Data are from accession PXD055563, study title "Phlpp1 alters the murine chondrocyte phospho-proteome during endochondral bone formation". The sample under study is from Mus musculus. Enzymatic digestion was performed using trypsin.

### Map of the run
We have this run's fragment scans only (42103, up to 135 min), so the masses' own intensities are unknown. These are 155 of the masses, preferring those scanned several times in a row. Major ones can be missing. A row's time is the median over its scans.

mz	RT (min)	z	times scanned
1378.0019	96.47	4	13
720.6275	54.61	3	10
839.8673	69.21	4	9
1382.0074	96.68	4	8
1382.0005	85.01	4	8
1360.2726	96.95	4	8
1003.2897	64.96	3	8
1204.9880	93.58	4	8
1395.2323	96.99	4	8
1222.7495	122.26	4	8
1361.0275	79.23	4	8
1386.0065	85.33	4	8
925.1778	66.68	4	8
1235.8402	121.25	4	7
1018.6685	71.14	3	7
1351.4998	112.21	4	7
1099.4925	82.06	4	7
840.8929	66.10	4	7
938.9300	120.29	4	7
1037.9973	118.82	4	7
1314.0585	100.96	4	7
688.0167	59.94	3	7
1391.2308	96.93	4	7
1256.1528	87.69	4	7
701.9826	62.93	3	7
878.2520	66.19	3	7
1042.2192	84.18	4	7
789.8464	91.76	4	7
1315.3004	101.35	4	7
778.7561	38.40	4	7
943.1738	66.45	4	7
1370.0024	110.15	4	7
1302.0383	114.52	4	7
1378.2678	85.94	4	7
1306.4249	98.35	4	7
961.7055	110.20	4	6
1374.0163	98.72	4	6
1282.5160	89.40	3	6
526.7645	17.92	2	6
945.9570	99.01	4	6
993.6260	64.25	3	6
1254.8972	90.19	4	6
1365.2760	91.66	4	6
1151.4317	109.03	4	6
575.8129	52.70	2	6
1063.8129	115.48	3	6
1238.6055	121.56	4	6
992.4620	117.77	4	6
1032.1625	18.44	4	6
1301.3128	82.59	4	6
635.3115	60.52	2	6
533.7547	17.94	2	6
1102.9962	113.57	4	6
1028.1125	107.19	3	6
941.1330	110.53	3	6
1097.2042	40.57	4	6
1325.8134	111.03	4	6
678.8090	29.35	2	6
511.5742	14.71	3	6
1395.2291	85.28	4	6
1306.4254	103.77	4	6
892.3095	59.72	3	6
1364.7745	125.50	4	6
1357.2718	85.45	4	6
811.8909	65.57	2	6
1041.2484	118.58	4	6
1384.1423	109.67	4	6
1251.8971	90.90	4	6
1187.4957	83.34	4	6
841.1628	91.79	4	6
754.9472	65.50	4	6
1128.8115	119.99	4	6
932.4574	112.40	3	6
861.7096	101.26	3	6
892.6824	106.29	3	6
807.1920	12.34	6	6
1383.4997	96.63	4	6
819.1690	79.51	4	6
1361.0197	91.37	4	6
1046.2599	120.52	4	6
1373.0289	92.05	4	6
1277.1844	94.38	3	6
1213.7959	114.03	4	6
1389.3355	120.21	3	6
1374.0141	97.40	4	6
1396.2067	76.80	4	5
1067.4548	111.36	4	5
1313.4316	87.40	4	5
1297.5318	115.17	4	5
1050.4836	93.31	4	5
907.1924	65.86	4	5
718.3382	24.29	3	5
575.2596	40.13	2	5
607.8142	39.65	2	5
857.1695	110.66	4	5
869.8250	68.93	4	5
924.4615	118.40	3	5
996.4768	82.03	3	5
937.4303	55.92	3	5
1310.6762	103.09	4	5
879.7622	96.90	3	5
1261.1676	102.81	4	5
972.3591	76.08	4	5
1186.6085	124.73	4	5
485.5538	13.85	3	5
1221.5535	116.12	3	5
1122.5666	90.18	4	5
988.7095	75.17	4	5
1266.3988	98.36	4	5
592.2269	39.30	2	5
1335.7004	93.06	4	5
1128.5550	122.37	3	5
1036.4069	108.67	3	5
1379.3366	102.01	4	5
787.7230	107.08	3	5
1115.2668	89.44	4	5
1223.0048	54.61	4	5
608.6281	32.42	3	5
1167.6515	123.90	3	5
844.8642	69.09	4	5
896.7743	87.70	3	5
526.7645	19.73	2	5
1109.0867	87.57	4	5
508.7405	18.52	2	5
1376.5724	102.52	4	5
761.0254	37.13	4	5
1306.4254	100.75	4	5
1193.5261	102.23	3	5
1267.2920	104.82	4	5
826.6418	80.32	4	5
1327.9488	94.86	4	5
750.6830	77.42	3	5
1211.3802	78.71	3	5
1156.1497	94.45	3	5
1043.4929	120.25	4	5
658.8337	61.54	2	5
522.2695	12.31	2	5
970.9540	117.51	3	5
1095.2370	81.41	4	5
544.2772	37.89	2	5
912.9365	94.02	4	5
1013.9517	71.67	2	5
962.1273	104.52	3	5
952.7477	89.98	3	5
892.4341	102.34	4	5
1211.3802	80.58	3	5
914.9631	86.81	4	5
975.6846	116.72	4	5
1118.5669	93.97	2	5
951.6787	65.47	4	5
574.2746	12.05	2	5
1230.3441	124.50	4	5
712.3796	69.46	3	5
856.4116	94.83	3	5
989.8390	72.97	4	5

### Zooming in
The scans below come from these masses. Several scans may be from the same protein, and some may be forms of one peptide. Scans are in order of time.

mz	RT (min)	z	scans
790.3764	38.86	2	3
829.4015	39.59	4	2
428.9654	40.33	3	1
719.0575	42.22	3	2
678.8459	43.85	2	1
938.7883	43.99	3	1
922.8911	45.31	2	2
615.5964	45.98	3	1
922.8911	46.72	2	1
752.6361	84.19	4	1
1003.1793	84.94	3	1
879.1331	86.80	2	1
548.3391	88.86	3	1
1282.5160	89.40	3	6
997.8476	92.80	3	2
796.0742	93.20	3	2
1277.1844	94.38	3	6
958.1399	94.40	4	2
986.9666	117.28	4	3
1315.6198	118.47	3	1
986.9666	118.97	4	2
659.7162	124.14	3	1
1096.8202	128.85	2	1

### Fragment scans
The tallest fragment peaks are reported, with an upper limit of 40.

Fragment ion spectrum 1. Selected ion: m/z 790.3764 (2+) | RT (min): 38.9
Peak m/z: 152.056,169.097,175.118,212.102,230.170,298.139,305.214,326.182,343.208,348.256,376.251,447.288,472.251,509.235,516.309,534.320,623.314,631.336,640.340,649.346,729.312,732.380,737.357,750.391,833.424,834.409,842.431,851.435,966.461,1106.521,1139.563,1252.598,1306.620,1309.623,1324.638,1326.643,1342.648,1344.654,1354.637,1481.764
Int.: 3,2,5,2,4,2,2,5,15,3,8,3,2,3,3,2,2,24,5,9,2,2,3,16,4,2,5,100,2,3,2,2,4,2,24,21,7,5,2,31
Candidates, best first:
1. [+304.2071]-AAS[+79.9663]DPNPAEPAR, 99%
Protein: Methyltransferase-like protein 22 (Mettl22, Q8R1C6)
Ion assignments: 169.097 = internal-PA | 175.118 = y1 | 212.102 = internal-PN | 298.139 = internal-PAE | 305.214 = tag ion | 326.182 = y3-NH3 | 343.208 = y3 | 348.256 = a1 | 376.251 = b1 | 447.288 = b2 | 472.251 = y4 | 509.235 = internal-PNPAE | 516.309 = b3-H3PO4 | 623.314 = y6-NH3 | 631.336 = b4-H3PO4 | 640.340 = y6 | 729.312 = b4 | 737.357 = y7-NH3 | 833.424 = y8-H2O | 834.409 = y8-NH3 | 842.431 = b6-H3PO4 | 851.435 = y8 | 966.461 = y9 | 1106.521 = y11-H3PO4 | 1139.563 = b9-H3PO4

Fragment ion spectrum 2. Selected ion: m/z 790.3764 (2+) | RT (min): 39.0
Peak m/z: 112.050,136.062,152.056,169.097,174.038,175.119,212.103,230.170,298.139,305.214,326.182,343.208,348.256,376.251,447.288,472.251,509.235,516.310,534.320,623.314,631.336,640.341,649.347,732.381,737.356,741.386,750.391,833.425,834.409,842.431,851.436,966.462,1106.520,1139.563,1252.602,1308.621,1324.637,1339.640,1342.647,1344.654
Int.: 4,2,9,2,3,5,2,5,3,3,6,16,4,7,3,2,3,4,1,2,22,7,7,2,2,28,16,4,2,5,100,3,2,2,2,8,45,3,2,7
The same precursor as scan 1 and at about the same time. Shared peaks include that scan's b1, b2, y1, y3, y4, y6, y8 and y9.
Candidates, best first:
1. [+304.2071]-AAS[+79.9663]DPNPAEPAR, 99%
Protein: Methyltransferase-like protein 22 (Mettl22, Q8R1C6)
Ion assignments: 169.097 = internal-PA | 175.119 = y1 | 212.103 = internal-PN | 298.139 = internal-PAE | 305.214 = tag ion | 326.182 = y3-NH3 | 343.208 = y3 | 348.256 = a1 | 376.251 = b1 | 447.288 = b2 | 472.251 = y4 | 509.235 = internal-PNPAE | 516.310 = b3-H3PO4 | 623.314 = y6-NH3 | 631.336 = b4-H3PO4 | 640.341 = y6 | 737.356 = y7-NH3 | 741.386 = precursor-H3PO4++ | 833.425 = y8-H2O | 834.409 = y8-NH3 | 842.431 = b6-H3PO4 | 851.436 = y8 | 966.462 = y9 | 1106.520 = y11-H3PO4 | 1139.563 = b9-H3PO4

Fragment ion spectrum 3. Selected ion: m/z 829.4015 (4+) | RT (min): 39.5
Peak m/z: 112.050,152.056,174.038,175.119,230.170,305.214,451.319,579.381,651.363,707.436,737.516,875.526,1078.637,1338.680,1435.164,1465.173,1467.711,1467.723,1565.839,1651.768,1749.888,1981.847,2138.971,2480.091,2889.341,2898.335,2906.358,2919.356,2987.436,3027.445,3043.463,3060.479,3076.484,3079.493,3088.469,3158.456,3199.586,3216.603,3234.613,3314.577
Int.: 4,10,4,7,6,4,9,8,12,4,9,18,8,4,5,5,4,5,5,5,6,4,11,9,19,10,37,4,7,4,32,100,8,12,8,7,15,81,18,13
Candidates, best first:
1. [+304.2071]-K[+304.2071]PEDSERDS[+79.9663]DEEEEK[+304.2071]SQER, 85%
Protein: AT-rich interactive domain-containing protein 4A (Arid4a, F8VPQ2)
Ion assignments: 175.119 = y1 | 305.214 = tag ion | 737.516 = b1 | 1078.637 = b4 | 1338.680 = y8 | 1467.723 = y9 | 1565.839 = b8 | 1651.768 = y11-H3PO4 | 1749.888 = b10-H3PO4 | 2138.971 = y15-H3PO4 | 2480.091 = y18-H3PO4 | 3314.577 = precursor

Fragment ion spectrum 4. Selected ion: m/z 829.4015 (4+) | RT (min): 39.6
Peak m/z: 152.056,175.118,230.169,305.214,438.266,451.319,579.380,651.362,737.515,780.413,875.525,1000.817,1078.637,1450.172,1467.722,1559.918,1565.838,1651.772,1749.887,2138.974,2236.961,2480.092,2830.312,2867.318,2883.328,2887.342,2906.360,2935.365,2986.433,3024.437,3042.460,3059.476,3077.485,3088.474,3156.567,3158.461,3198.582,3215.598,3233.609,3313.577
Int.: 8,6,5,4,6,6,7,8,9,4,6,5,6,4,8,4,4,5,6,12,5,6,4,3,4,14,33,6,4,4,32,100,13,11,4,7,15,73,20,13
The same precursor as scan 3 and at about the same time. Shared peaks include scan 3's b1, b4, b8, y1 and y9.
Candidates, best first:
1. [+304.2071]-K[+304.2071]PEDSERDS[+79.9663]DEEEEK[+304.2071]SQER, 85%
Protein: AT-rich interactive domain-containing protein 4A (Arid4a, F8VPQ2)
Ion assignments: 175.118 = y1 | 305.214 = tag ion | 737.515 = b1 | 1078.637 = b4 | 1467.722 = y9 | 1565.838 = b8 | 1651.772 = y11-H3PO4 | 1749.887 = b10-H3PO4 | 2138.974 = y15-H3PO4 | 2236.961 = y15 | 2480.092 = y18-H3PO4

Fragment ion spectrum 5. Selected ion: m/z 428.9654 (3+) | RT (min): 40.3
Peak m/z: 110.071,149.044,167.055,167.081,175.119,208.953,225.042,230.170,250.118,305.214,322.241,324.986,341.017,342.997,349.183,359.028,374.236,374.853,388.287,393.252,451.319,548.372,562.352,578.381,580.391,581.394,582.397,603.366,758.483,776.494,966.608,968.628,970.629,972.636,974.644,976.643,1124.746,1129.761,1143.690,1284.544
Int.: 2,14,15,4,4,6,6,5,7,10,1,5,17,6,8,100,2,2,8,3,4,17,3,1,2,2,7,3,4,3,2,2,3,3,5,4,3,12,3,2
Candidates, best first: not identified

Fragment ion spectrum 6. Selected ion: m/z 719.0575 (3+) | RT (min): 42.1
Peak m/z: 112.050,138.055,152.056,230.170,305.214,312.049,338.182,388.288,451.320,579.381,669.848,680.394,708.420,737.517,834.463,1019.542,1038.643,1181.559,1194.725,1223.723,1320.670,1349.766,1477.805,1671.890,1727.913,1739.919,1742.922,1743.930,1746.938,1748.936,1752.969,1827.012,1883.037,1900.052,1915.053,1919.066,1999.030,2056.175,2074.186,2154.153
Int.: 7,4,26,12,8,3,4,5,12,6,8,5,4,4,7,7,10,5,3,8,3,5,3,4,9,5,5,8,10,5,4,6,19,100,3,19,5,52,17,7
Candidates, best first:
1. [+304.2071]-K[+304.2071]ATEGQGS[+79.9663]EQK[+304.2071], 90%
Protein: Antithrombin-III (SERPINC1, P41361, Bos taurus), a common contaminant
Ion assignments: 305.214 = tag ion | 451.320 = y1 | 579.381 = y2 | 708.420 = y3 | 737.517 = b1 | 834.463 = y5-H3PO4 | 1019.542 = y7-H3PO4 | 1038.643 = b4 | 1223.723 = b6 | 1320.670 = y10-H3PO4 | 1349.766 = b8-H3PO4

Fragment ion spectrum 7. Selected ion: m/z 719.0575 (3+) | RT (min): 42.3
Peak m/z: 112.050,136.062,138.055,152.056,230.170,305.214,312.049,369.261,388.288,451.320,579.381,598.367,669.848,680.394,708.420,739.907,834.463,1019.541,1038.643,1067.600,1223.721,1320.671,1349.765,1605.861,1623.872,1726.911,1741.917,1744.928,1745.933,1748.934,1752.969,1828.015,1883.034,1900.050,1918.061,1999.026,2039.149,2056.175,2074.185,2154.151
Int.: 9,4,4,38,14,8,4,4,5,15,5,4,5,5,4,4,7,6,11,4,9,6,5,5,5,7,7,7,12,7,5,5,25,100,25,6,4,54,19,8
The same precursor as scan 6 and at about the same time. Recurring here: scan 6's b4, b6, y1, y2 and y3.
Candidates, best first:
1. [+304.2071]-K[+304.2071]ATEGQGS[+79.9663]EQK[+304.2071], 99%
Protein: Antithrombin-III (SERPINC1, P41361, Bos taurus), a common contaminant
Ion assignments: 305.214 = tag ion | 369.261 = b1++ | 451.320 = y1 | 579.381 = y2 | 708.420 = y3 | 739.907 = b9-H3PO4++ | 834.463 = y5-H3PO4 | 1019.541 = y7-H3PO4 | 1038.643 = b4 | 1223.721 = b6 | 1320.671 = y10-H3PO4 | 1349.765 = b8-H3PO4

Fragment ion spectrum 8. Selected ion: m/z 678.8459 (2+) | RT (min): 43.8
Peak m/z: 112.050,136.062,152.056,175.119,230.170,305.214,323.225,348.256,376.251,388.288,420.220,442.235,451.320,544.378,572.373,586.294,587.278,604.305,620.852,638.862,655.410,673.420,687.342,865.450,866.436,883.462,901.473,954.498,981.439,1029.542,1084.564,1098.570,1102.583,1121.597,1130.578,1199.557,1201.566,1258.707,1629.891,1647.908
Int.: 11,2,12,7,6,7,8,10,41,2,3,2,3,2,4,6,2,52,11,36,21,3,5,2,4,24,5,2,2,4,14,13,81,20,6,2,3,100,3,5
Candidates, best first:
1. [+304.2071]-APVT[+79.9663]PSSASR, 99%
Protein: Disco interacting protein 2 homolog C (Dip2c, E9PWR4)
Ion assignments: 175.119 = y1 | 305.214 = tag ion | 348.256 = a1 | 376.251 = b1 | 420.220 = y4 | 442.235 = y9-H3PO4++ | 544.378 = a3 | 572.373 = b3 | 586.294 = y6-H2O | 587.278 = y6-NH3 | 604.305 = y6 | 655.410 = b4-H3PO4 | 687.342 = y7-H3PO4 | 883.462 = y9-H3PO4 | 981.439 = y9

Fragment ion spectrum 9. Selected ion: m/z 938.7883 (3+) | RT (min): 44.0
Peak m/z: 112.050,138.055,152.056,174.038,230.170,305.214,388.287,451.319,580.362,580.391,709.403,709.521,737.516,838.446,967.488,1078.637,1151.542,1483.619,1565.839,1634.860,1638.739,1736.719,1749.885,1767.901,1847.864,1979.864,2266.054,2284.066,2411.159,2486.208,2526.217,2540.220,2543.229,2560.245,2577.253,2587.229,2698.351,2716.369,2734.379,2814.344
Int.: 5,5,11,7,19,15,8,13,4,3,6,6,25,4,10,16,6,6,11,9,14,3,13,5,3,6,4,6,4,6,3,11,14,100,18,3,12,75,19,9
Relative to scan 3, this peptide measures about 500.23 Da lighter. Shared peaks include scan 3's b1, b4 and b8. Moved by the same mass: scan 3's y8 to 838.446 (y4 here), y9 to 967.488 (y5 here).
Candidates, best first:
1. [+304.2071]-K[+304.2071]PEDSERDS[+79.9663]DEEEEK[+304.2071], 98%
Protein: AT-rich interactive domain-containing protein 4A (Arid4a, F8VPQ2)
Ion assignments: 305.214 = tag ion | 451.319 = y1 | 580.362 = y2 | 709.403 = y3 | 709.521 = a1 | 737.516 = b1 | 838.446 = y4 | 967.488 = y5 | 1078.637 = b4 | 1151.542 = y7-H3PO4 | 1565.839 = b8 | 1634.860 = b9-H3PO4 | 1638.739 = y11-H3PO4 | 1736.719 = y11 | 1749.885 = b10-H3PO4 | 1847.864 = b10 | 1979.864 = y14-H3PO4 | 2266.054 = b14-H3PO4 | 2814.344 = precursor

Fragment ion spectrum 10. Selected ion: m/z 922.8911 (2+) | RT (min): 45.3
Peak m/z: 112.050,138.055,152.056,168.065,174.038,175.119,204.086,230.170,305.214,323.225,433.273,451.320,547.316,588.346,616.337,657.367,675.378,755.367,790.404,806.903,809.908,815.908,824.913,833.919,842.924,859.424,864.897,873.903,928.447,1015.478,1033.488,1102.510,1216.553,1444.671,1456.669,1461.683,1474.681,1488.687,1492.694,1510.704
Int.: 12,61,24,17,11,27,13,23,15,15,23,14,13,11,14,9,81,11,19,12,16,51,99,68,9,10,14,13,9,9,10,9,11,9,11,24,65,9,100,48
Candidates, best first:
1. [+304.2071]-QNS[+79.9663]SSS[+79.9663]DSGGSIVR, 80%
2. [+304.2071]-QNS[+79.9663]SS[+79.9663]SDSGGSIVR, 10%
3. [+304.2071]-QNS[+79.9663]S[+79.9663]SSDSGGSIVR, 5%
Too few site-determining ions to place the modification firmly.
Protein: Epidermal growth factor receptor kinase substrate 8 (Eps8, Q08509)
Ion assignments (first sequence): 175.119 = y1 | 305.214 = tag ion | 433.273 = b1 | 547.316 = b2 | 588.346 = y6 | 616.337 = b3-H3PO4 | 657.367 = y7-H2O | 675.378 = y7 | 790.404 = y8 | 859.424 = y9-H3PO4 | 873.903 = precursor-H3PO4++ | 1033.488 = y11-H3PO4

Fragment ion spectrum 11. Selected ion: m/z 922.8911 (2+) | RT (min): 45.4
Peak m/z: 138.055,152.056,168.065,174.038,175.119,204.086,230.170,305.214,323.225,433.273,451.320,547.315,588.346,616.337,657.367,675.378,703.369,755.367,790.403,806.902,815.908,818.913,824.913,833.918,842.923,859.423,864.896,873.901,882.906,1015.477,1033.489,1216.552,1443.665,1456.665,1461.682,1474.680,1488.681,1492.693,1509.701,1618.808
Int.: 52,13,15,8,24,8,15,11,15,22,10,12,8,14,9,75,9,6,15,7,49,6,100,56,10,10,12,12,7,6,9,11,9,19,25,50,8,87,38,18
Candidates, best first:
1. [+304.2071]-QNS[+79.9663]SSS[+79.9663]DSGGSIVR, 85%
2. [+304.2071]-QNS[+79.9663]SS[+79.9663]SDSGGSIVR, 10%
Too few site-determining ions to place the modification firmly.
Protein: Epidermal growth factor receptor kinase substrate 8 (Eps8, Q08509)
Ion assignments (first sequence): 175.119 = y1 | 305.214 = tag ion | 433.273 = b1 | 547.315 = b2 | 588.346 = y6 | 616.337 = b3-H3PO4 | 657.367 = y7-H2O | 675.378 = y7 | 703.369 = b4-H3PO4 | 790.403 = y8 | 859.423 = y9-H3PO4 | 873.901 = precursor-H3PO4++ | 1033.489 = y11-H3PO4

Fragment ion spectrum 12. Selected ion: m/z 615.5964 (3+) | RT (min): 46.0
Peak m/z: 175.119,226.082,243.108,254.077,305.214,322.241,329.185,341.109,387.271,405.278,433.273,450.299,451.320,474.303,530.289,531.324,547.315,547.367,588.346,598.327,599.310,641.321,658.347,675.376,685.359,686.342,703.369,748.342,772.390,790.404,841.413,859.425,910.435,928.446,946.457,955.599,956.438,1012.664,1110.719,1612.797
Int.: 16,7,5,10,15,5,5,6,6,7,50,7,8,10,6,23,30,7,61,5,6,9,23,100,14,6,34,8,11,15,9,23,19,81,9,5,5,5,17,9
Candidates, best first:
1. [+304.2071]-QNS[+79.9663]SSS[+79.9663]DSGGSIVR, 40%
2. [+304.2071]-QNSS[+79.9663]SS[+79.9663]DSGGSIVR, 25%
3. [+304.2071]-QNS[+79.9663]SS[+79.9663]SDSGGSIVR, 20%
4. [+304.2071]-QNSS[+79.9663]S[+79.9663]SDSGGSIVR, 10%
Too few site-determining ions to place the modification firmly.
Protein: Epidermal growth factor receptor kinase substrate 8 (Eps8, Q08509)
Ion assignments (first sequence): 175.119 = y1 | 305.214 = tag ion | 329.185 = y7-H2O++ | 387.271 = y3 | 405.278 = a1 | 433.273 = b1 | 474.303 = y4 | 530.289 = b2-NH3 | 531.324 = y5 | 547.315 = b2 | 588.346 = y6 | 658.347 = y7-NH3 | 675.376 = y7 | 703.369 = b4-H3PO4 | 772.390 = y8-H2O | 790.404 = y8 | 859.425 = y9-H3PO4 | 946.457 = y10-H3PO4

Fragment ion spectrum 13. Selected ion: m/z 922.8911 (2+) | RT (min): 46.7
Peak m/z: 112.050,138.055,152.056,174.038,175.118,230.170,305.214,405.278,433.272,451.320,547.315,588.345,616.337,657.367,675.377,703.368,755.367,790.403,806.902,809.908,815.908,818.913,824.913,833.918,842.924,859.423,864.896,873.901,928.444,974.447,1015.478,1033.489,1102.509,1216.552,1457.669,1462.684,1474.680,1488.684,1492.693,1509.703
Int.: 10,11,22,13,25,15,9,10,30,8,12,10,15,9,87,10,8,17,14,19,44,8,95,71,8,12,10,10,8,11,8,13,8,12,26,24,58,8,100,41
The same precursor as scan 11. Recurring here: scan 11's b1, b2, y1, y6, y7 and y8.
Candidates, best first:
1. [+304.2071]-QNS[+79.9663]SSS[+79.9663]DSGGSIVR, 90%
2. [+304.2071]-QNS[+79.9663]SS[+79.9663]SDSGGSIVR, 5%
Too few site-determining ions to place the modification firmly.
Protein: Epidermal growth factor receptor kinase substrate 8 (Eps8, Q08509)
Ion assignments (first sequence): 175.118 = y1 | 305.214 = tag ion | 405.278 = a1 | 433.272 = b1 | 547.315 = b2 | 588.345 = y6 | 616.337 = b3-H3PO4 | 657.367 = y7-H2O | 675.377 = y7 | 703.368 = b4-H3PO4 | 790.403 = y8 | 859.423 = y9-H3PO4 | 873.901 = precursor-H3PO4++ | 1033.489 = y11-H3PO4

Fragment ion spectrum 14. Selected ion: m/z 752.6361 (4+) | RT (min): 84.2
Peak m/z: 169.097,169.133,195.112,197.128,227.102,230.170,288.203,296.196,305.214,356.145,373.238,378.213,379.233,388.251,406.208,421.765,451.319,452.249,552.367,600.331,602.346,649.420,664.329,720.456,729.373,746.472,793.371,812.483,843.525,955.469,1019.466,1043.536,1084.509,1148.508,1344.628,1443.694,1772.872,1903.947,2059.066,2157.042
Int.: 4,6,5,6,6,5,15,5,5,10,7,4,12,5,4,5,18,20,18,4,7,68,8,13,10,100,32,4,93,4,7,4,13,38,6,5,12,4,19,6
Candidates, best first:
1. [+304.2071]-M[+15.9949]PDEPEEPVVTVSS[+79.9663]PAVPPPTK[+304.2071], 75%
2. [+304.2071]-M[+15.9949]PDEPEEPVVTVS[+79.9663]SPAVPPPTK[+304.2071], 20%
3. [+304.2071]-M[+15.9949]PDEPEEPVVT[+79.9663]VSSPAVPPPTK[+304.2071], 5%
Too few site-determining ions to place the modification firmly.
Protein: Bromodomain-containing protein 4 (Brd4, Q9ESU6)
Ion assignments (first sequence): 169.097 = internal-PA | 169.133 = internal-PV-CO | 195.112 = internal-PP | 197.128 = internal-PV | 227.102 = internal-EP | 296.196 = internal-PVV | 305.214 = tag ion | 356.145 = internal-EPE | 451.319 = y1 | 452.249 = b1 | 552.367 = y2 | 600.331 = b3-CH4SO | 649.420 = y3 | 664.329 = b3 | 729.373 = b4-CH4SO | 746.472 = y4 | 793.371 = b4 | 843.525 = y5 | 955.469 = b6-CH4SO | 1019.466 = b6 | 1084.509 = b7-CH4SO | 1148.508 = b7 | 1344.628 = b9 | 1443.694 = b10

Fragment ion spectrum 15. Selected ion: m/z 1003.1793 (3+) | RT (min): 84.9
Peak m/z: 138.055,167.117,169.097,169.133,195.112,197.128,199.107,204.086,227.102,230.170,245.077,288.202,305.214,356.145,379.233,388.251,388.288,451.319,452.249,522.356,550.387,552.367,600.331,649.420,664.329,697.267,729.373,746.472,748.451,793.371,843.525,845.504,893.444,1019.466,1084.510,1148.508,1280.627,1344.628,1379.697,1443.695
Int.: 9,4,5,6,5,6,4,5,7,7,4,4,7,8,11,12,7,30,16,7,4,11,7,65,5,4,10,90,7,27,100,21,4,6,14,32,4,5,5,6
Candidates, best first:
1. [+304.2071]-M[+15.9949]PDEPEEPVVTVSS[+79.9663]PAVPPPTK[+304.2071], 70%
2. [+304.2071]-M[+15.9949]PDEPEEPVVTVS[+79.9663]SPAVPPPTK[+304.2071], 20%
3. [+304.2071]-M[+15.9949]PDEPEEPVVT[+79.9663]VSSPAVPPPTK[+304.2071], 10%
Too few site-determining ions to place the modification firmly.
Protein: Bromodomain-containing protein 4 (Brd4, Q9ESU6)
Ion assignments (first sequence): 167.117 = internal-PP-CO | 169.097 = internal-PA | 169.133 = internal-PV-CO | 195.112 = internal-PP | 197.128 = internal-PV | 199.107 = internal-PT | 227.102 = internal-EP | 245.077 = internal-DE | 305.214 = tag ion | 356.145 = internal-EPE | 451.319 = y1 | 452.249 = b1 | 552.367 = y2 | 600.331 = b3-CH4SO | 649.420 = y3 | 664.329 = b3 | 697.267 = internal-PDEPEE | 729.373 = b4-CH4SO | 746.472 = y4 | 793.371 = b4 | 843.525 = y5 | 1019.466 = b6 | 1084.510 = b7-CH4SO | 1148.508 = b7 | 1280.627 = b9-CH4SO | 1344.628 = b9 | 1379.697 = b10-CH4SO | 1443.695 = b10

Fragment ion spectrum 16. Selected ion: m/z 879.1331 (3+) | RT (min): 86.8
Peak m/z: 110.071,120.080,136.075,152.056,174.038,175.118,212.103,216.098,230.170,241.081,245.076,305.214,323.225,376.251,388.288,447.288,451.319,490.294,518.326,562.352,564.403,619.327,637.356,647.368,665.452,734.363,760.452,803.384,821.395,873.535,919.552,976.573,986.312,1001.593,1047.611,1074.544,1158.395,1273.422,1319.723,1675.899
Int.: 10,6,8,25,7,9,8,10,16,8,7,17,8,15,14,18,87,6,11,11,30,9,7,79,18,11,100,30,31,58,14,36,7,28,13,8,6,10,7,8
Candidates, best first:
1. [+304.2071]-AAAELLQSQGSQAGGS[+79.9663]QTLK[+304.2071] as its M+2 isotope, 98%
Protein: Septin-6 (Septin6, Q9R1T4)
Ion assignments: 216.098 = internal-QS | 305.214 = tag ion | 376.251 = b1 | 447.288 = b2 | 451.319 = y1 | 518.326 = b3 | 564.403 = y2 | 647.368 = b4 | 665.452 = y3 | 760.452 = b5 | 873.535 = b6 | 919.552 = y6-H3PO4 | 976.573 = y7-H3PO4 | 1001.593 = b7 | 1047.611 = y8-H3PO4 | 1074.544 = y7 | 1319.723 = y11-H3PO4

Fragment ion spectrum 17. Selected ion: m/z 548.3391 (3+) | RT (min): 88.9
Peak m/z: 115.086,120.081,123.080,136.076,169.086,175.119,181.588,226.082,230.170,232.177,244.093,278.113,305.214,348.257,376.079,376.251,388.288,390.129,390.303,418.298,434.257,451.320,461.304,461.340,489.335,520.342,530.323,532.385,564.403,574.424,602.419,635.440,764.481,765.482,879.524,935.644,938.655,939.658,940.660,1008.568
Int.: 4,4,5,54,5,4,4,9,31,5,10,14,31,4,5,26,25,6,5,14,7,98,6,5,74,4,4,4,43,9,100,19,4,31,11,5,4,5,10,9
Candidates, best first:
1. [+304.2071]-ALIDSGFAIK[+304.2071], 98%
Protein: Tudor domain-containing protein 1 (Tdrd1, Q99MV1)
Ion assignments: 120.081 = F immonium | 305.214 = tag ion | 348.257 = a1 | 376.251 = b1 | 451.320 = y1 | 461.340 = a2 | 489.335 = b2 | 564.403 = y2 | 574.424 = a3 | 602.419 = b3 | 635.440 = y3 | 765.482 = y4-NH3 | 1008.568 = b7

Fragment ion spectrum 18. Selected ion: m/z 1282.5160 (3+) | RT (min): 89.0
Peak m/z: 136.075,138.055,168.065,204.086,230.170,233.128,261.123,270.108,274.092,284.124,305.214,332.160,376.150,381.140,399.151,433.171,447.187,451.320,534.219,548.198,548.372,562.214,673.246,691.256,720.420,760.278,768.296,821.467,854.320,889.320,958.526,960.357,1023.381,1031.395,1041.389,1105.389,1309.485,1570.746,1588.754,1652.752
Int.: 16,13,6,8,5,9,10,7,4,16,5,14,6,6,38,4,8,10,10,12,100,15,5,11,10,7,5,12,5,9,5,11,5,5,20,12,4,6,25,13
Candidates, best first:
1. [+42.0106]-SYPADDYES[+79.9663]EAAYDPYAYPGDYDM[+15.9949]HTGDPK[+304.2071], 25%
2. [+42.0106]-SYPADDYESEAAYDPYAY[+79.9663]PGDYDM[+15.9949]HTGDPK[+304.2071], 20%
3. [+42.0106]-SYPADDYESEAAY[+79.9663]DPYAYPGDYDM[+15.9949]HTGDPK[+304.2071], 20%
4. [+42.0106]-SYPADDYESEAAYDPY[+79.9663]AYPGDYDM[+15.9949]HTGDPK[+304.2071], 20%
Too few site-determining ions to place the modification firmly.
Protein: Eukaryotic translation initiation factor 3 subunit L (Eif3l, Q8QZY1)
Ion assignments (first sequence): 136.075 = Y immonium | 270.108 = internal-PGD | 284.124 = internal-PAD | 305.214 = tag ion | 332.160 = internal-YPA | 376.150 = internal-YDP | 399.151 = internal-PADD | 433.171 = internal-YPGD | 447.187 = internal-YPAD | 451.320 = y1 | 548.198 = internal-PGDYD | 548.372 = y2 | 562.214 = internal-PADDY | 673.246 = b6-H2O | 691.256 = b6 | 720.420 = y4 | 821.467 = y5 | 854.320 = b7 | 958.526 = y6 | 1588.754 = y12-CH4SO | 1652.752 = y12

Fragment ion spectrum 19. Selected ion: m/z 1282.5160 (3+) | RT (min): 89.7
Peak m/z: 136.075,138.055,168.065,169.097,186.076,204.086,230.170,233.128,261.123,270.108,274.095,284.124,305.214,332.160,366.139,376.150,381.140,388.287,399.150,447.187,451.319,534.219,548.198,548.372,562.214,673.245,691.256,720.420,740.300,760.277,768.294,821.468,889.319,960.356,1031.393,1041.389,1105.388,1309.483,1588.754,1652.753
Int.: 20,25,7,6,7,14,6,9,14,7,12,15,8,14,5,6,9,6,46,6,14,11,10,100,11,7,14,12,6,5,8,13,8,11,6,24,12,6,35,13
Candidates, best first:
1. [+42.0106]-SYPADDYES[+79.9663]EAAYDPYAYPGDYDM[+15.9949]HTGDPK[+304.2071], 20%
2. [+42.0106]-SYPADDYESEAAYDPYAY[+79.9663]PGDYDM[+15.9949]HTGDPK[+304.2071], 10%
3. [+42.0106]-SYPADDYESEAAY[+79.9663]DPYAYPGDYDM[+15.9949]HTGDPK[+304.2071], 10%
4. [+42.0106]-SYPADDYESEAAYDPY[+79.9663]AYPGDYDM[+15.9949]HTGDPK[+304.2071], 10%
Too few site-determining ions to place the modification firmly.
Protein: Eukaryotic translation initiation factor 3 subunit L (Eif3l, Q8QZY1), if the peptide is right
Ion assignments (first sequence): 136.075 = Y immonium | 270.108 = internal-PGD | 284.124 = internal-PAD | 305.214 = tag ion | 332.160 = internal-YPA | 376.150 = internal-YDP | 399.150 = internal-PADD | 447.187 = internal-YPAD | 451.319 = y1 | 548.198 = internal-PGDYD | 548.372 = y2 | 562.214 = internal-PADDY | 673.245 = b6-H2O | 691.256 = b6 | 720.420 = y4 | 821.468 = y5 | 1588.754 = y12-CH4SO | 1652.753 = y12

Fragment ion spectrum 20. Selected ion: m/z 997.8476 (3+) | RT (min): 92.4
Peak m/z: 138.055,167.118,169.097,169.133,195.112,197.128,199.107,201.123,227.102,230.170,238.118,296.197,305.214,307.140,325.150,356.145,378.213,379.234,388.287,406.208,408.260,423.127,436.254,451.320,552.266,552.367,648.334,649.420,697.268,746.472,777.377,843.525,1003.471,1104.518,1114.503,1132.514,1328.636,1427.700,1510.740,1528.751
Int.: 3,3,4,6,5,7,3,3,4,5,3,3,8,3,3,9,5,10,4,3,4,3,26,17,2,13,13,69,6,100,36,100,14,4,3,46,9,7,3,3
Candidates, best first:
1. [+304.2071]-MPDEPEEPVVTVSS[+79.9663]PAVPPPTK[+304.2071], 70%
2. [+304.2071]-MPDEPEEPVVTVS[+79.9663]SPAVPPPTK[+304.2071], 25%
Too few site-determining ions to place the modification firmly.
Protein: Bromodomain-containing protein 4 (Brd4, Q9ESU6)
Ion assignments (first sequence): 167.118 = internal-PP-CO | 169.097 = internal-PA | 169.133 = internal-PV-CO | 195.112 = internal-PP | 197.128 = internal-PV | 199.107 = internal-PT | 201.123 = internal-VT | 227.102 = internal-EP | 296.197 = internal-PVV | 305.214 = tag ion | 356.145 = internal-EPE | 408.260 = a1 | 423.127 = internal-SS[+79.9663]PA | 436.254 = b1 | 451.320 = y1 | 552.266 = internal-PEEPV | 552.367 = y2 | 648.334 = b3 | 649.420 = y3 | 697.268 = internal-PDEPEE | 746.472 = y4 | 777.377 = b4 | 843.525 = y5 | 1003.471 = b6 | 1104.518 = a7 | 1114.503 = b7-H2O | 1132.514 = b7 | 1328.636 = b9 | 1427.700 = b10 | 1510.740 = b11-H2O | 1528.751 = b11

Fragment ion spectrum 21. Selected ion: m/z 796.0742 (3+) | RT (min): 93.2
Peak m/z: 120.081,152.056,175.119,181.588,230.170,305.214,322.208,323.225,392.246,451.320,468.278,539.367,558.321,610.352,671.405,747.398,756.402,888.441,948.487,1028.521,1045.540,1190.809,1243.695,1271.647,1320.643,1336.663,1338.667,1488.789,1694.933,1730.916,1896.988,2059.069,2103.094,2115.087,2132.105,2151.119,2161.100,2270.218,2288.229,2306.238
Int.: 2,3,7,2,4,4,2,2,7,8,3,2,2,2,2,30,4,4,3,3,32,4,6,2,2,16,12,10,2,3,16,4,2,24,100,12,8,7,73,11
Candidates, best first:
1. [+304.2071]-SPS[+79.9663]LESLSRPPSLGFGNTR, 85%
Protein: Cytospin-B (Specc1, Q5SXY1)
Ion assignments: 120.081 = F immonium | 175.119 = y1 | 305.214 = tag ion | 392.246 = b1 | 558.321 = b3-H3PO4 | 671.405 = b4-H3PO4 | 888.441 = b14-NH3++ | 948.487 = y9 | 1028.521 = y10-NH3 | 1045.540 = y10 | 1243.695 = b9-H3PO4 | 1271.647 = y12-NH3 | 1488.789 = y14 | 1694.933 = b14-H3PO4 | 1730.916 = y16 | 1896.988 = y18-H3PO4

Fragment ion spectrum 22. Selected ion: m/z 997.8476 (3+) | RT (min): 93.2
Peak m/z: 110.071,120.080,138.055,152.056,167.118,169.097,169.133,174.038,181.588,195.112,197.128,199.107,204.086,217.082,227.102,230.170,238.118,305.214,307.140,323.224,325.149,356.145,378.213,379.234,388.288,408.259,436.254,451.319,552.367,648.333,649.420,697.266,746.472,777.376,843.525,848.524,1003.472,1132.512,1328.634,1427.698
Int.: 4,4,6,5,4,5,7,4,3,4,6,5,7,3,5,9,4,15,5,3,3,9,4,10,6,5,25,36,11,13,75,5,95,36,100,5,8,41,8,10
Candidates, best first:
1. [+304.2071]-MPDEPEEPVVTVSS[+79.9663]PAVPPPTK[+304.2071], 75%
2. [+304.2071]-MPDEPEEPVVTVS[+79.9663]SPAVPPPTK[+304.2071], 20%
3. [+304.2071]-MPDEPEEPVVT[+79.9663]VSSPAVPPPTK[+304.2071], 5%
Too few site-determining ions to place the modification firmly.
Protein: Bromodomain-containing protein 4 (Brd4, Q9ESU6)
Ion assignments (first sequence): 167.118 = internal-PP-CO | 169.097 = internal-PA | 169.133 = internal-PV-CO | 195.112 = internal-PP | 197.128 = internal-PV | 199.107 = internal-PT | 227.102 = internal-EP | 305.214 = tag ion | 356.145 = internal-EPE | 408.259 = a1 | 436.254 = b1 | 451.319 = y1 | 552.367 = y2 | 648.333 = b3 | 649.420 = y3 | 697.266 = internal-PDEPEE | 746.472 = y4 | 777.376 = b4 | 843.525 = y5 | 1003.472 = b6 | 1132.512 = b7 | 1328.634 = b9 | 1427.698 = b10

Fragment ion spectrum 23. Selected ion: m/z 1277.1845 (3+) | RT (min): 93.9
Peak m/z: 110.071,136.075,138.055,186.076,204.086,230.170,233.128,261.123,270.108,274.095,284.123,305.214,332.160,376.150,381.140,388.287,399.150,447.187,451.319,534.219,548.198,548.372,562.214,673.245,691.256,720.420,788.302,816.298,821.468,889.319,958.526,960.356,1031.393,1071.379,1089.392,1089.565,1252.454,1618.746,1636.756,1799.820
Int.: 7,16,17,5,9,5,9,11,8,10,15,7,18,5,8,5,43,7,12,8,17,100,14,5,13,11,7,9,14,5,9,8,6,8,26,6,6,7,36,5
Candidates, best first:
1. [+42.0106]-SYPADDYES[+79.9663]EAAYDPYAYPGDYDMHTGDPK[+304.2071], 55%
2. [+42.0106]-SYPADDYESEAAY[+79.9663]DPYAYPGDYDMHTGDPK[+304.2071], 15%
3. [+42.0106]-SYPADDYESEAAYDPY[+79.9663]AYPGDYDMHTGDPK[+304.2071], 10%
4. [+42.0106]-SYPADDY[+79.9663]ESEAAYDPYAYPGDYDMHTGDPK[+304.2071], 5%
Too few site-determining ions to place the modification firmly.
Protein: Eukaryotic translation initiation factor 3 subunit L (Eif3l, Q8QZY1)
Ion assignments (first sequence): 110.071 = H immonium | 136.075 = Y immonium | 233.128 = internal-YP-CO | 261.123 = internal-YP | 270.108 = internal-PGD | 284.123 = internal-PAD | 305.214 = tag ion | 332.160 = internal-YPA | 376.150 = internal-YDP | 399.150 = internal-PADD | 447.187 = internal-YPAD | 451.319 = y1 | 548.198 = internal-PGDYD | 548.372 = y2 | 562.214 = internal-PADDY | 673.245 = b6-H2O | 691.256 = b6 | 720.420 = y4 | 821.468 = y5 | 958.526 = y6 | 1089.565 = y7 | 1252.454 = b11-H3PO4 | 1618.746 = y12-H2O | 1636.756 = y12 | 1799.820 = y13

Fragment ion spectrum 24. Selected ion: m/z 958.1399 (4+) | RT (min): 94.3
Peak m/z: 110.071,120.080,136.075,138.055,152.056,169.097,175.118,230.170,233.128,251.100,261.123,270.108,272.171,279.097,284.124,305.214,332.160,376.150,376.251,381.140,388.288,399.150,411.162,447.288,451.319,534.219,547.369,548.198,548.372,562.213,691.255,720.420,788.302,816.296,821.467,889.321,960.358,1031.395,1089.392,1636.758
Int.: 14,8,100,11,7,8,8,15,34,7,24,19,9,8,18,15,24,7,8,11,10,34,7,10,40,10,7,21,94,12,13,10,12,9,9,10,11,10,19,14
Candidates, best first:
1. [+42.0106]-SYPADDYES[+79.9663]EAAYDPYAYPGDYDMHTGDPK[+304.2071], 15%
2. [+42.0106]-SYPADDYESEAAYDPY[+79.9663]AYPGDYDMHTGDPK[+304.2071], 15%
3. [+42.0106]-SYPADDYESEAAY[+79.9663]DPYAYPGDYDMHTGDPK[+304.2071], 10%
4. [+42.0106]-SYPADDYESEAAYDPYAY[+79.9663]PGDYDMHTGDPK[+304.2071], 10%
Too few site-determining ions to place the modification firmly.
Protein: Eukaryotic translation initiation factor 3 subunit L (Eif3l, Q8QZY1), if the peptide is right
Ion assignments (first sequence): 110.071 = H immonium | 136.075 = Y immonium | 169.097 = internal-PA | 233.128 = internal-YP-CO | 251.100 = internal-DY-CO | 261.123 = internal-YP | 270.108 = internal-PGD | 279.097 = internal-DY | 284.124 = internal-PAD | 305.214 = tag ion | 332.160 = internal-YPA | 376.150 = internal-YDP | 399.150 = internal-PADD | 411.162 = internal-HTGD | 451.319 = y1 | 548.198 = internal-PGDYD | 548.372 = y2 | 562.213 = internal-PADDY | 691.255 = b6 | 720.420 = y4 | 821.467 = y5 | 1636.758 = y12

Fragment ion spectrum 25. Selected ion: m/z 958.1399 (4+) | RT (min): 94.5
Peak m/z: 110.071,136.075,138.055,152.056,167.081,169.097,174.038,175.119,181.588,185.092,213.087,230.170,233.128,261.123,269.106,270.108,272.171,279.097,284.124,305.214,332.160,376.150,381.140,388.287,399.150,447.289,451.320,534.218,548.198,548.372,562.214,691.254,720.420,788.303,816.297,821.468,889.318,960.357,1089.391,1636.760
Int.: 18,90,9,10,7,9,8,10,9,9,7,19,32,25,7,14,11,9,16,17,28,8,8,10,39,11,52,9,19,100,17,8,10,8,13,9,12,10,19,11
Candidates, best first:
1. [+42.0106]-SYPADDYESEAAYDPY[+79.9663]AYPGDYDMHTGDPK[+304.2071], 10%
2. [+42.0106]-SYPADDYES[+79.9663]EAAYDPYAYPGDYDMHTGDPK[+304.2071], 10%
3. [+42.0106]-SYPADDYESEAAYDPYAY[+79.9663]PGDYDMHTGDPK[+304.2071], 10%
4. [+42.0106]-SYPADDYESEAAY[+79.9663]DPYAYPGDYDMHTGDPK[+304.2071], 10%
Too few site-determining ions to place the modification firmly.
Protein: Eukaryotic translation initiation factor 3 subunit L (Eif3l, Q8QZY1), if the peptide is right
Ion assignments (first sequence): 110.071 = H immonium | 136.075 = Y immonium | 169.097 = internal-PA | 185.092 = internal-DP-CO | 213.087 = internal-DP | 233.128 = internal-YP-CO | 261.123 = internal-YP | 269.106 = internal-MH | 270.108 = internal-PGD | 279.097 = internal-DY | 284.124 = internal-PAD | 305.214 = tag ion | 332.160 = internal-YPA | 376.150 = internal-YDP | 399.150 = internal-PADD | 451.320 = y1 | 548.198 = internal-PGDYD | 548.372 = y2 | 562.214 = internal-PADDY | 691.254 = b6 | 720.420 = y4 | 821.468 = y5 | 1636.760 = y12

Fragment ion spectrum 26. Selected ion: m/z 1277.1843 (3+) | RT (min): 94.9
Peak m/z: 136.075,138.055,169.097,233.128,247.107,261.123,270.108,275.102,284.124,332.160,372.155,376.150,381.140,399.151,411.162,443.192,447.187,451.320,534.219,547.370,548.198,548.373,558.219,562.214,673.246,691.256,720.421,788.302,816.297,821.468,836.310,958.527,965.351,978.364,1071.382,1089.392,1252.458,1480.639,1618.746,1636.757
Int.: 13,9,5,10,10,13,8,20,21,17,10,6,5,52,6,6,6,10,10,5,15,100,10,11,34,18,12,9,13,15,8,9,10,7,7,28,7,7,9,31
Candidates, best first:
1. [+42.0106]-S[+79.9663]YPADDYESEAAYDPYAYPGDYDMHTGDPK[+304.2071], 85%
Protein: Eukaryotic translation initiation factor 3 subunit L (Eif3l, Q8QZY1)
Ion assignments: 136.075 = Y immonium | 169.097 = internal-PA | 233.128 = internal-YP-CO | 261.123 = internal-YP | 270.108 = internal-PGD | 275.102 = b2-H3PO4 | 284.124 = internal-PAD | 332.160 = internal-YPA | 372.155 = b3-H3PO4 | 376.150 = internal-YDP | 399.151 = internal-PADD | 411.162 = internal-HTGD | 443.192 = b4-H3PO4 | 447.187 = internal-YPAD | 451.320 = y1 | 548.198 = internal-PGDYD | 548.373 = y2 | 558.219 = b5-H3PO4 | 562.214 = internal-PADDY | 673.246 = b6-H3PO4 | 691.256 = internal-PADDYE | 720.421 = y4 | 821.468 = y5 | 836.310 = b7-H3PO4 | 958.527 = y6 | 965.351 = b8-H3PO4 | 1252.458 = b11-H3PO4 | 1618.746 = y12-H2O | 1636.757 = y12

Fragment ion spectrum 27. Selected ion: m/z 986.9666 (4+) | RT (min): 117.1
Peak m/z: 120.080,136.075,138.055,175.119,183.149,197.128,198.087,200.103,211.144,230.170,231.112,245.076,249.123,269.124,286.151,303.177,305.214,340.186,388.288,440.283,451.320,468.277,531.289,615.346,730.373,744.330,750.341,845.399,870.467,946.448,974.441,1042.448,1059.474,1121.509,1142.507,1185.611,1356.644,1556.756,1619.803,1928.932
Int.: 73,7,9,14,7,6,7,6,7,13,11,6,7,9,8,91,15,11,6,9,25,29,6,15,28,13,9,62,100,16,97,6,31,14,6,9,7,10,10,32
Candidates, best first:
1. [+304.2071]-YFDDEFTAQSITIT[+79.9663]PPDRYDSLDPLELDQR, 45%
2. [+304.2071]-YFDDEFTAQS[+79.9663]ITITPPDRYDSLDPLELDQR, 20%
3. [+304.2071]-YFDDEFT[+79.9663]AQSITITPPDRYDSLDPLELDQR, 10%
4. [+304.2071]-YFDDEFTAQSIT[+79.9663]ITPPDRYDSLDPLELDQR, 10%
Too few site-determining ions to place the modification firmly.
Protein: RAC-beta serine/threonine-protein kinase (Akt2, Q60823)
Ion assignments (first sequence): 120.080 = F immonium | 136.075 = Y immonium | 175.119 = y1 | 183.149 = internal-PL-CO | 200.103 = internal-AQ | 211.144 = internal-PL | 231.112 = internal-FT-H2O | 245.076 = internal-DE | 249.123 = internal-FT | 286.151 = y2-NH3 | 303.177 = y2 | 305.214 = tag ion | 340.186 = internal-PLE | 440.283 = a1 | 468.277 = b1 | 531.289 = y4 | 615.346 = b2 | 730.373 = b3 | 744.330 = internal-PPDRYD | 845.399 = b4 | 870.467 = y7 | 946.448 = a5 | 974.441 = b5 | 1121.509 = b6 | 1185.611 = y10 | 1619.803 = y13 | 1928.932 = y16

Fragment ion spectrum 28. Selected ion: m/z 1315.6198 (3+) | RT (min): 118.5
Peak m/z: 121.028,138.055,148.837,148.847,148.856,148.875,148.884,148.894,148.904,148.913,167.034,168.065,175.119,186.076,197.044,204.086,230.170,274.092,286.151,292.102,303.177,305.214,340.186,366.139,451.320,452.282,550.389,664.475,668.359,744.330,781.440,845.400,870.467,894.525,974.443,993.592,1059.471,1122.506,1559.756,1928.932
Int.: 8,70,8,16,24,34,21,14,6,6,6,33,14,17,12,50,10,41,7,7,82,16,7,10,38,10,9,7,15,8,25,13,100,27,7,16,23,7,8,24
Candidates, best first:
1. [+304.2071]-YFDDEFTAQSITIT[+79.9663]PPDRYDSLDPLELDQR, 20%
2. [+304.2071]-YFDDEFT[+79.9663]AQSITITPPDRYDSLDPLELDQR, 10%
3. [+304.2071]-YFDDEFTAQS[+79.9663]ITITPPDRYDSLDPLELDQR, 10%
4. [+304.2071]-YFDDEFTAQSITITPPDRYDS[+79.9663]LDPLELDQR, 10%
Too few site-determining ions to place the modification firmly.
Protein: RAC-beta serine/threonine-protein kinase (Akt2, Q60823), if the peptide is right
Ion assignments (first sequence): 175.119 = y1 | 286.151 = y2-NH3 | 303.177 = y2 | 305.214 = tag ion | 340.186 = internal-PLE | 744.330 = internal-PPDRYD | 845.400 = b4 | 870.467 = y7 | 974.443 = b5 | 1928.932 = y16

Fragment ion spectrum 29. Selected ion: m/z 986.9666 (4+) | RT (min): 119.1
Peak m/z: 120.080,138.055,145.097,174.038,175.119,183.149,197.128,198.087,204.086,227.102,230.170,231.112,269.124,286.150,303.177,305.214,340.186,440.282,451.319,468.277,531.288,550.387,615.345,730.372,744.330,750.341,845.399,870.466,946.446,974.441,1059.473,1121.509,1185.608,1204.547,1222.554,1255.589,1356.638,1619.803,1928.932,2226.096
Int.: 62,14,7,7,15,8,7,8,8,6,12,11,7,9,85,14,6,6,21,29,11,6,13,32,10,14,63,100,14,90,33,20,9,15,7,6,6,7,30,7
Candidates, best first:
1. [+304.2071]-YFDDEFTAQSITIT[+79.9663]PPDRYDSLDPLELDQR, 65%
2. [+304.2071]-YFDDEFTAQSIT[+79.9663]ITPPDRYDSLDPLELDQR, 15%
3. [+304.2071]-YFDDEFTAQS[+79.9663]ITITPPDRYDSLDPLELDQR, 15%
Too few site-determining ions to place the modification firmly.
Protein: RAC-beta serine/threonine-protein kinase (Akt2, Q60823)
Ion assignments (first sequence): 120.080 = F immonium | 175.119 = y1 | 286.150 = y2-NH3 | 303.177 = y2 | 305.214 = tag ion | 340.186 = internal-PLE | 440.282 = a1 | 468.277 = b1 | 531.288 = y4 | 615.345 = b2 | 730.372 = b3 | 744.330 = internal-PPDRYD | 845.399 = b4 | 870.466 = y7 | 946.446 = a5 | 974.441 = b5 | 1121.509 = b6 | 1185.608 = y10 | 1204.547 = b7-H2O | 1222.554 = b7 | 1619.803 = y13 | 1928.932 = y16 | 2226.096 = y19-H3PO4

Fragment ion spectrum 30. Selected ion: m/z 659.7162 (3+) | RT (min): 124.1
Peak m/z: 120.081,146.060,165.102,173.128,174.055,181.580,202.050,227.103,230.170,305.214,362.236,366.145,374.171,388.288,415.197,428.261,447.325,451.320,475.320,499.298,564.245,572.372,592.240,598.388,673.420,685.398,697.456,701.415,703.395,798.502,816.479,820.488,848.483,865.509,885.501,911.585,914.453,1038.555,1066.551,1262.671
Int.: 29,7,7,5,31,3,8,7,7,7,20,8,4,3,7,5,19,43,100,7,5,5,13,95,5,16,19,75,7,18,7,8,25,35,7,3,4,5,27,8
Candidates, best first:
1. [+304.2071]-GIPEFW[+31.9898]LTVFK[+304.2071], 90%
Protein: Nucleosome assembly protein 1-like 1 (Nap1l1, P28656)
Ion assignments: 120.081 = F immonium | 227.103 = internal-PE | 305.214 = tag ion | 362.236 = b1 | 366.145 = internal-FW[+31.9898] | 374.171 = internal-PEF | 447.325 = a2 | 451.320 = y1 | 475.320 = b2 | 572.372 = b3 | 592.240 = internal-PEFW[+31.9898] | 598.388 = y2 | 673.420 = a4 | 697.456 = y3 | 701.415 = b4 | 798.502 = y4 | 820.488 = a5 | 848.483 = b5 | 911.585 = y5 | 1038.555 = a6 | 1066.551 = b6 | 1262.671 = b8-H2O

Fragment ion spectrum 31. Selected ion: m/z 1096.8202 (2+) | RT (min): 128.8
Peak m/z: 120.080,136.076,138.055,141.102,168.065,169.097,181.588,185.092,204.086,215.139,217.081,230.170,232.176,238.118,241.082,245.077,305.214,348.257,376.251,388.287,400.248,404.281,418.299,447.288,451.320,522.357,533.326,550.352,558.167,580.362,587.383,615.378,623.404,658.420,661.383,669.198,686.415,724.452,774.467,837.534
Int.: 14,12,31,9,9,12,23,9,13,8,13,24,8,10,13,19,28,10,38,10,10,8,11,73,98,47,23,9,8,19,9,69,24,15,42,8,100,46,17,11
Candidates, best first: unassigned

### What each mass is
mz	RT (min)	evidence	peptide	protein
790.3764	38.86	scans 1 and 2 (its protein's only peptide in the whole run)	[+304.2071]-AAS[+79.9663]DPNPAEPAR	Mettl22 (rests on one peptide)
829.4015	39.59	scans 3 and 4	[+304.2071]-K[+304.2071]PEDSERDS[+79.9663]DEEEEK[+304.2071]SQER	Arid4a
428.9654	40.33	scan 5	no label	-
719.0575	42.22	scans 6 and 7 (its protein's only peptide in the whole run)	[+304.2071]-K[+304.2071]ATEGQGS[+79.9663]EQK[+304.2071]	SERPINC1 of Bos taurus, a contaminant (rests on one peptide)
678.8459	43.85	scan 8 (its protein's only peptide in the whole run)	[+304.2071]-APVT[+79.9663]PSSASR	Dip2c (rests on one peptide)
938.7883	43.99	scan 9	[+304.2071]-K[+304.2071]PEDSERDS[+79.9663]DEEEEK[+304.2071]	Arid4a
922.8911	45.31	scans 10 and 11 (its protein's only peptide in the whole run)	[+304.2071]-QNS[+79.9663]SSS[+79.9663]DSGGSIVR (site uncertain)	Eps8 (rests on one peptide)
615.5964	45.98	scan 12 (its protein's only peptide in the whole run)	[+304.2071]-QNS[+79.9663]SSS[+79.9663]DSGGSIVR (site uncertain)	Eps8 (rests on one peptide)
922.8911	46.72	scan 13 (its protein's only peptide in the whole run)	[+304.2071]-QNS[+79.9663]SSS[+79.9663]DSGGSIVR (site uncertain)	Eps8 (rests on one peptide)
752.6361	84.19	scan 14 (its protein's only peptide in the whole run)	[+304.2071]-M[+15.9949]PDEPEEPVVTVSS[+79.9663]PAVPPPTK[+304.2071] (site uncertain)	Brd4 (rests on one peptide)
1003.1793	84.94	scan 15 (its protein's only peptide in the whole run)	[+304.2071]-M[+15.9949]PDEPEEPVVTVSS[+79.9663]PAVPPPTK[+304.2071] (site uncertain)	Brd4 (rests on one peptide)
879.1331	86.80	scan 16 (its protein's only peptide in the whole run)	[+304.2071]-AAAELLQSQGSQAGGS[+79.9663]QTLK[+304.2071] as its M+2 isotope	Septin6 (rests on one peptide)
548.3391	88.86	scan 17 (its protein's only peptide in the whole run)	[+304.2071]-ALIDSGFAIK[+304.2071]	Tdrd1 (rests on one peptide)
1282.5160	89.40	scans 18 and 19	[+42.0106]-SYPADDYES[+79.9663]EAAYDPYAYPGDYDM[+15.9949]HTGDPK[+304.2071] (site uncertain)	Eif3l
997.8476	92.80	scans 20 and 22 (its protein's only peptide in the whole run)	[+304.2071]-MPDEPEEPVVTVSS[+79.9663]PAVPPPTK[+304.2071] (site uncertain)	Brd4 (rests on one peptide)
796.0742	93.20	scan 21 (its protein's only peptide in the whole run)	[+304.2071]-SPS[+79.9663]LESLSRPPSLGFGNTR	Specc1 (rests on one peptide)
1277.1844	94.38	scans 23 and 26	[+42.0106]-S[+79.9663]YPADDYESEAAYDPYAYPGDYDMHTGDPK[+304.2071]	Eif3l
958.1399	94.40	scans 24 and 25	[+42.0106]-SYPADDYES[+79.9663]EAAYDPYAYPGDYDMHTGDPK[+304.2071] (only a guess)	Eif3l, if the peptide is right
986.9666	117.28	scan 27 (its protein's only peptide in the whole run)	[+304.2071]-YFDDEFTAQSITIT[+79.9663]PPDRYDSLDPLELDQR (site uncertain)	Akt2 (rests on one peptide)
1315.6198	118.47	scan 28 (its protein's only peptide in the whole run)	[+304.2071]-YFDDEFTAQSITIT[+79.9663]PPDRYDSLDPLELDQR (only a guess)	Akt2, if the peptide is right (rests on one peptide)
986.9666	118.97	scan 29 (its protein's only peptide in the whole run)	[+304.2071]-YFDDEFTAQSITIT[+79.9663]PPDRYDSLDPLELDQR (site uncertain)	Akt2 (rests on one peptide)
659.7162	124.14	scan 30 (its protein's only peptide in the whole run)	[+304.2071]-GIPEFW[+31.9898]LTVFK[+304.2071]	Nap1l1 (rests on one peptide)
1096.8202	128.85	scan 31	no label	-

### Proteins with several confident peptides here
- Scans 3, 4 and 9: 2 peptides of AT-rich interactive domain-containing protein 4A (Arid4a, F8VPQ2). These scans cover residues 537-555 of its 1261 residues.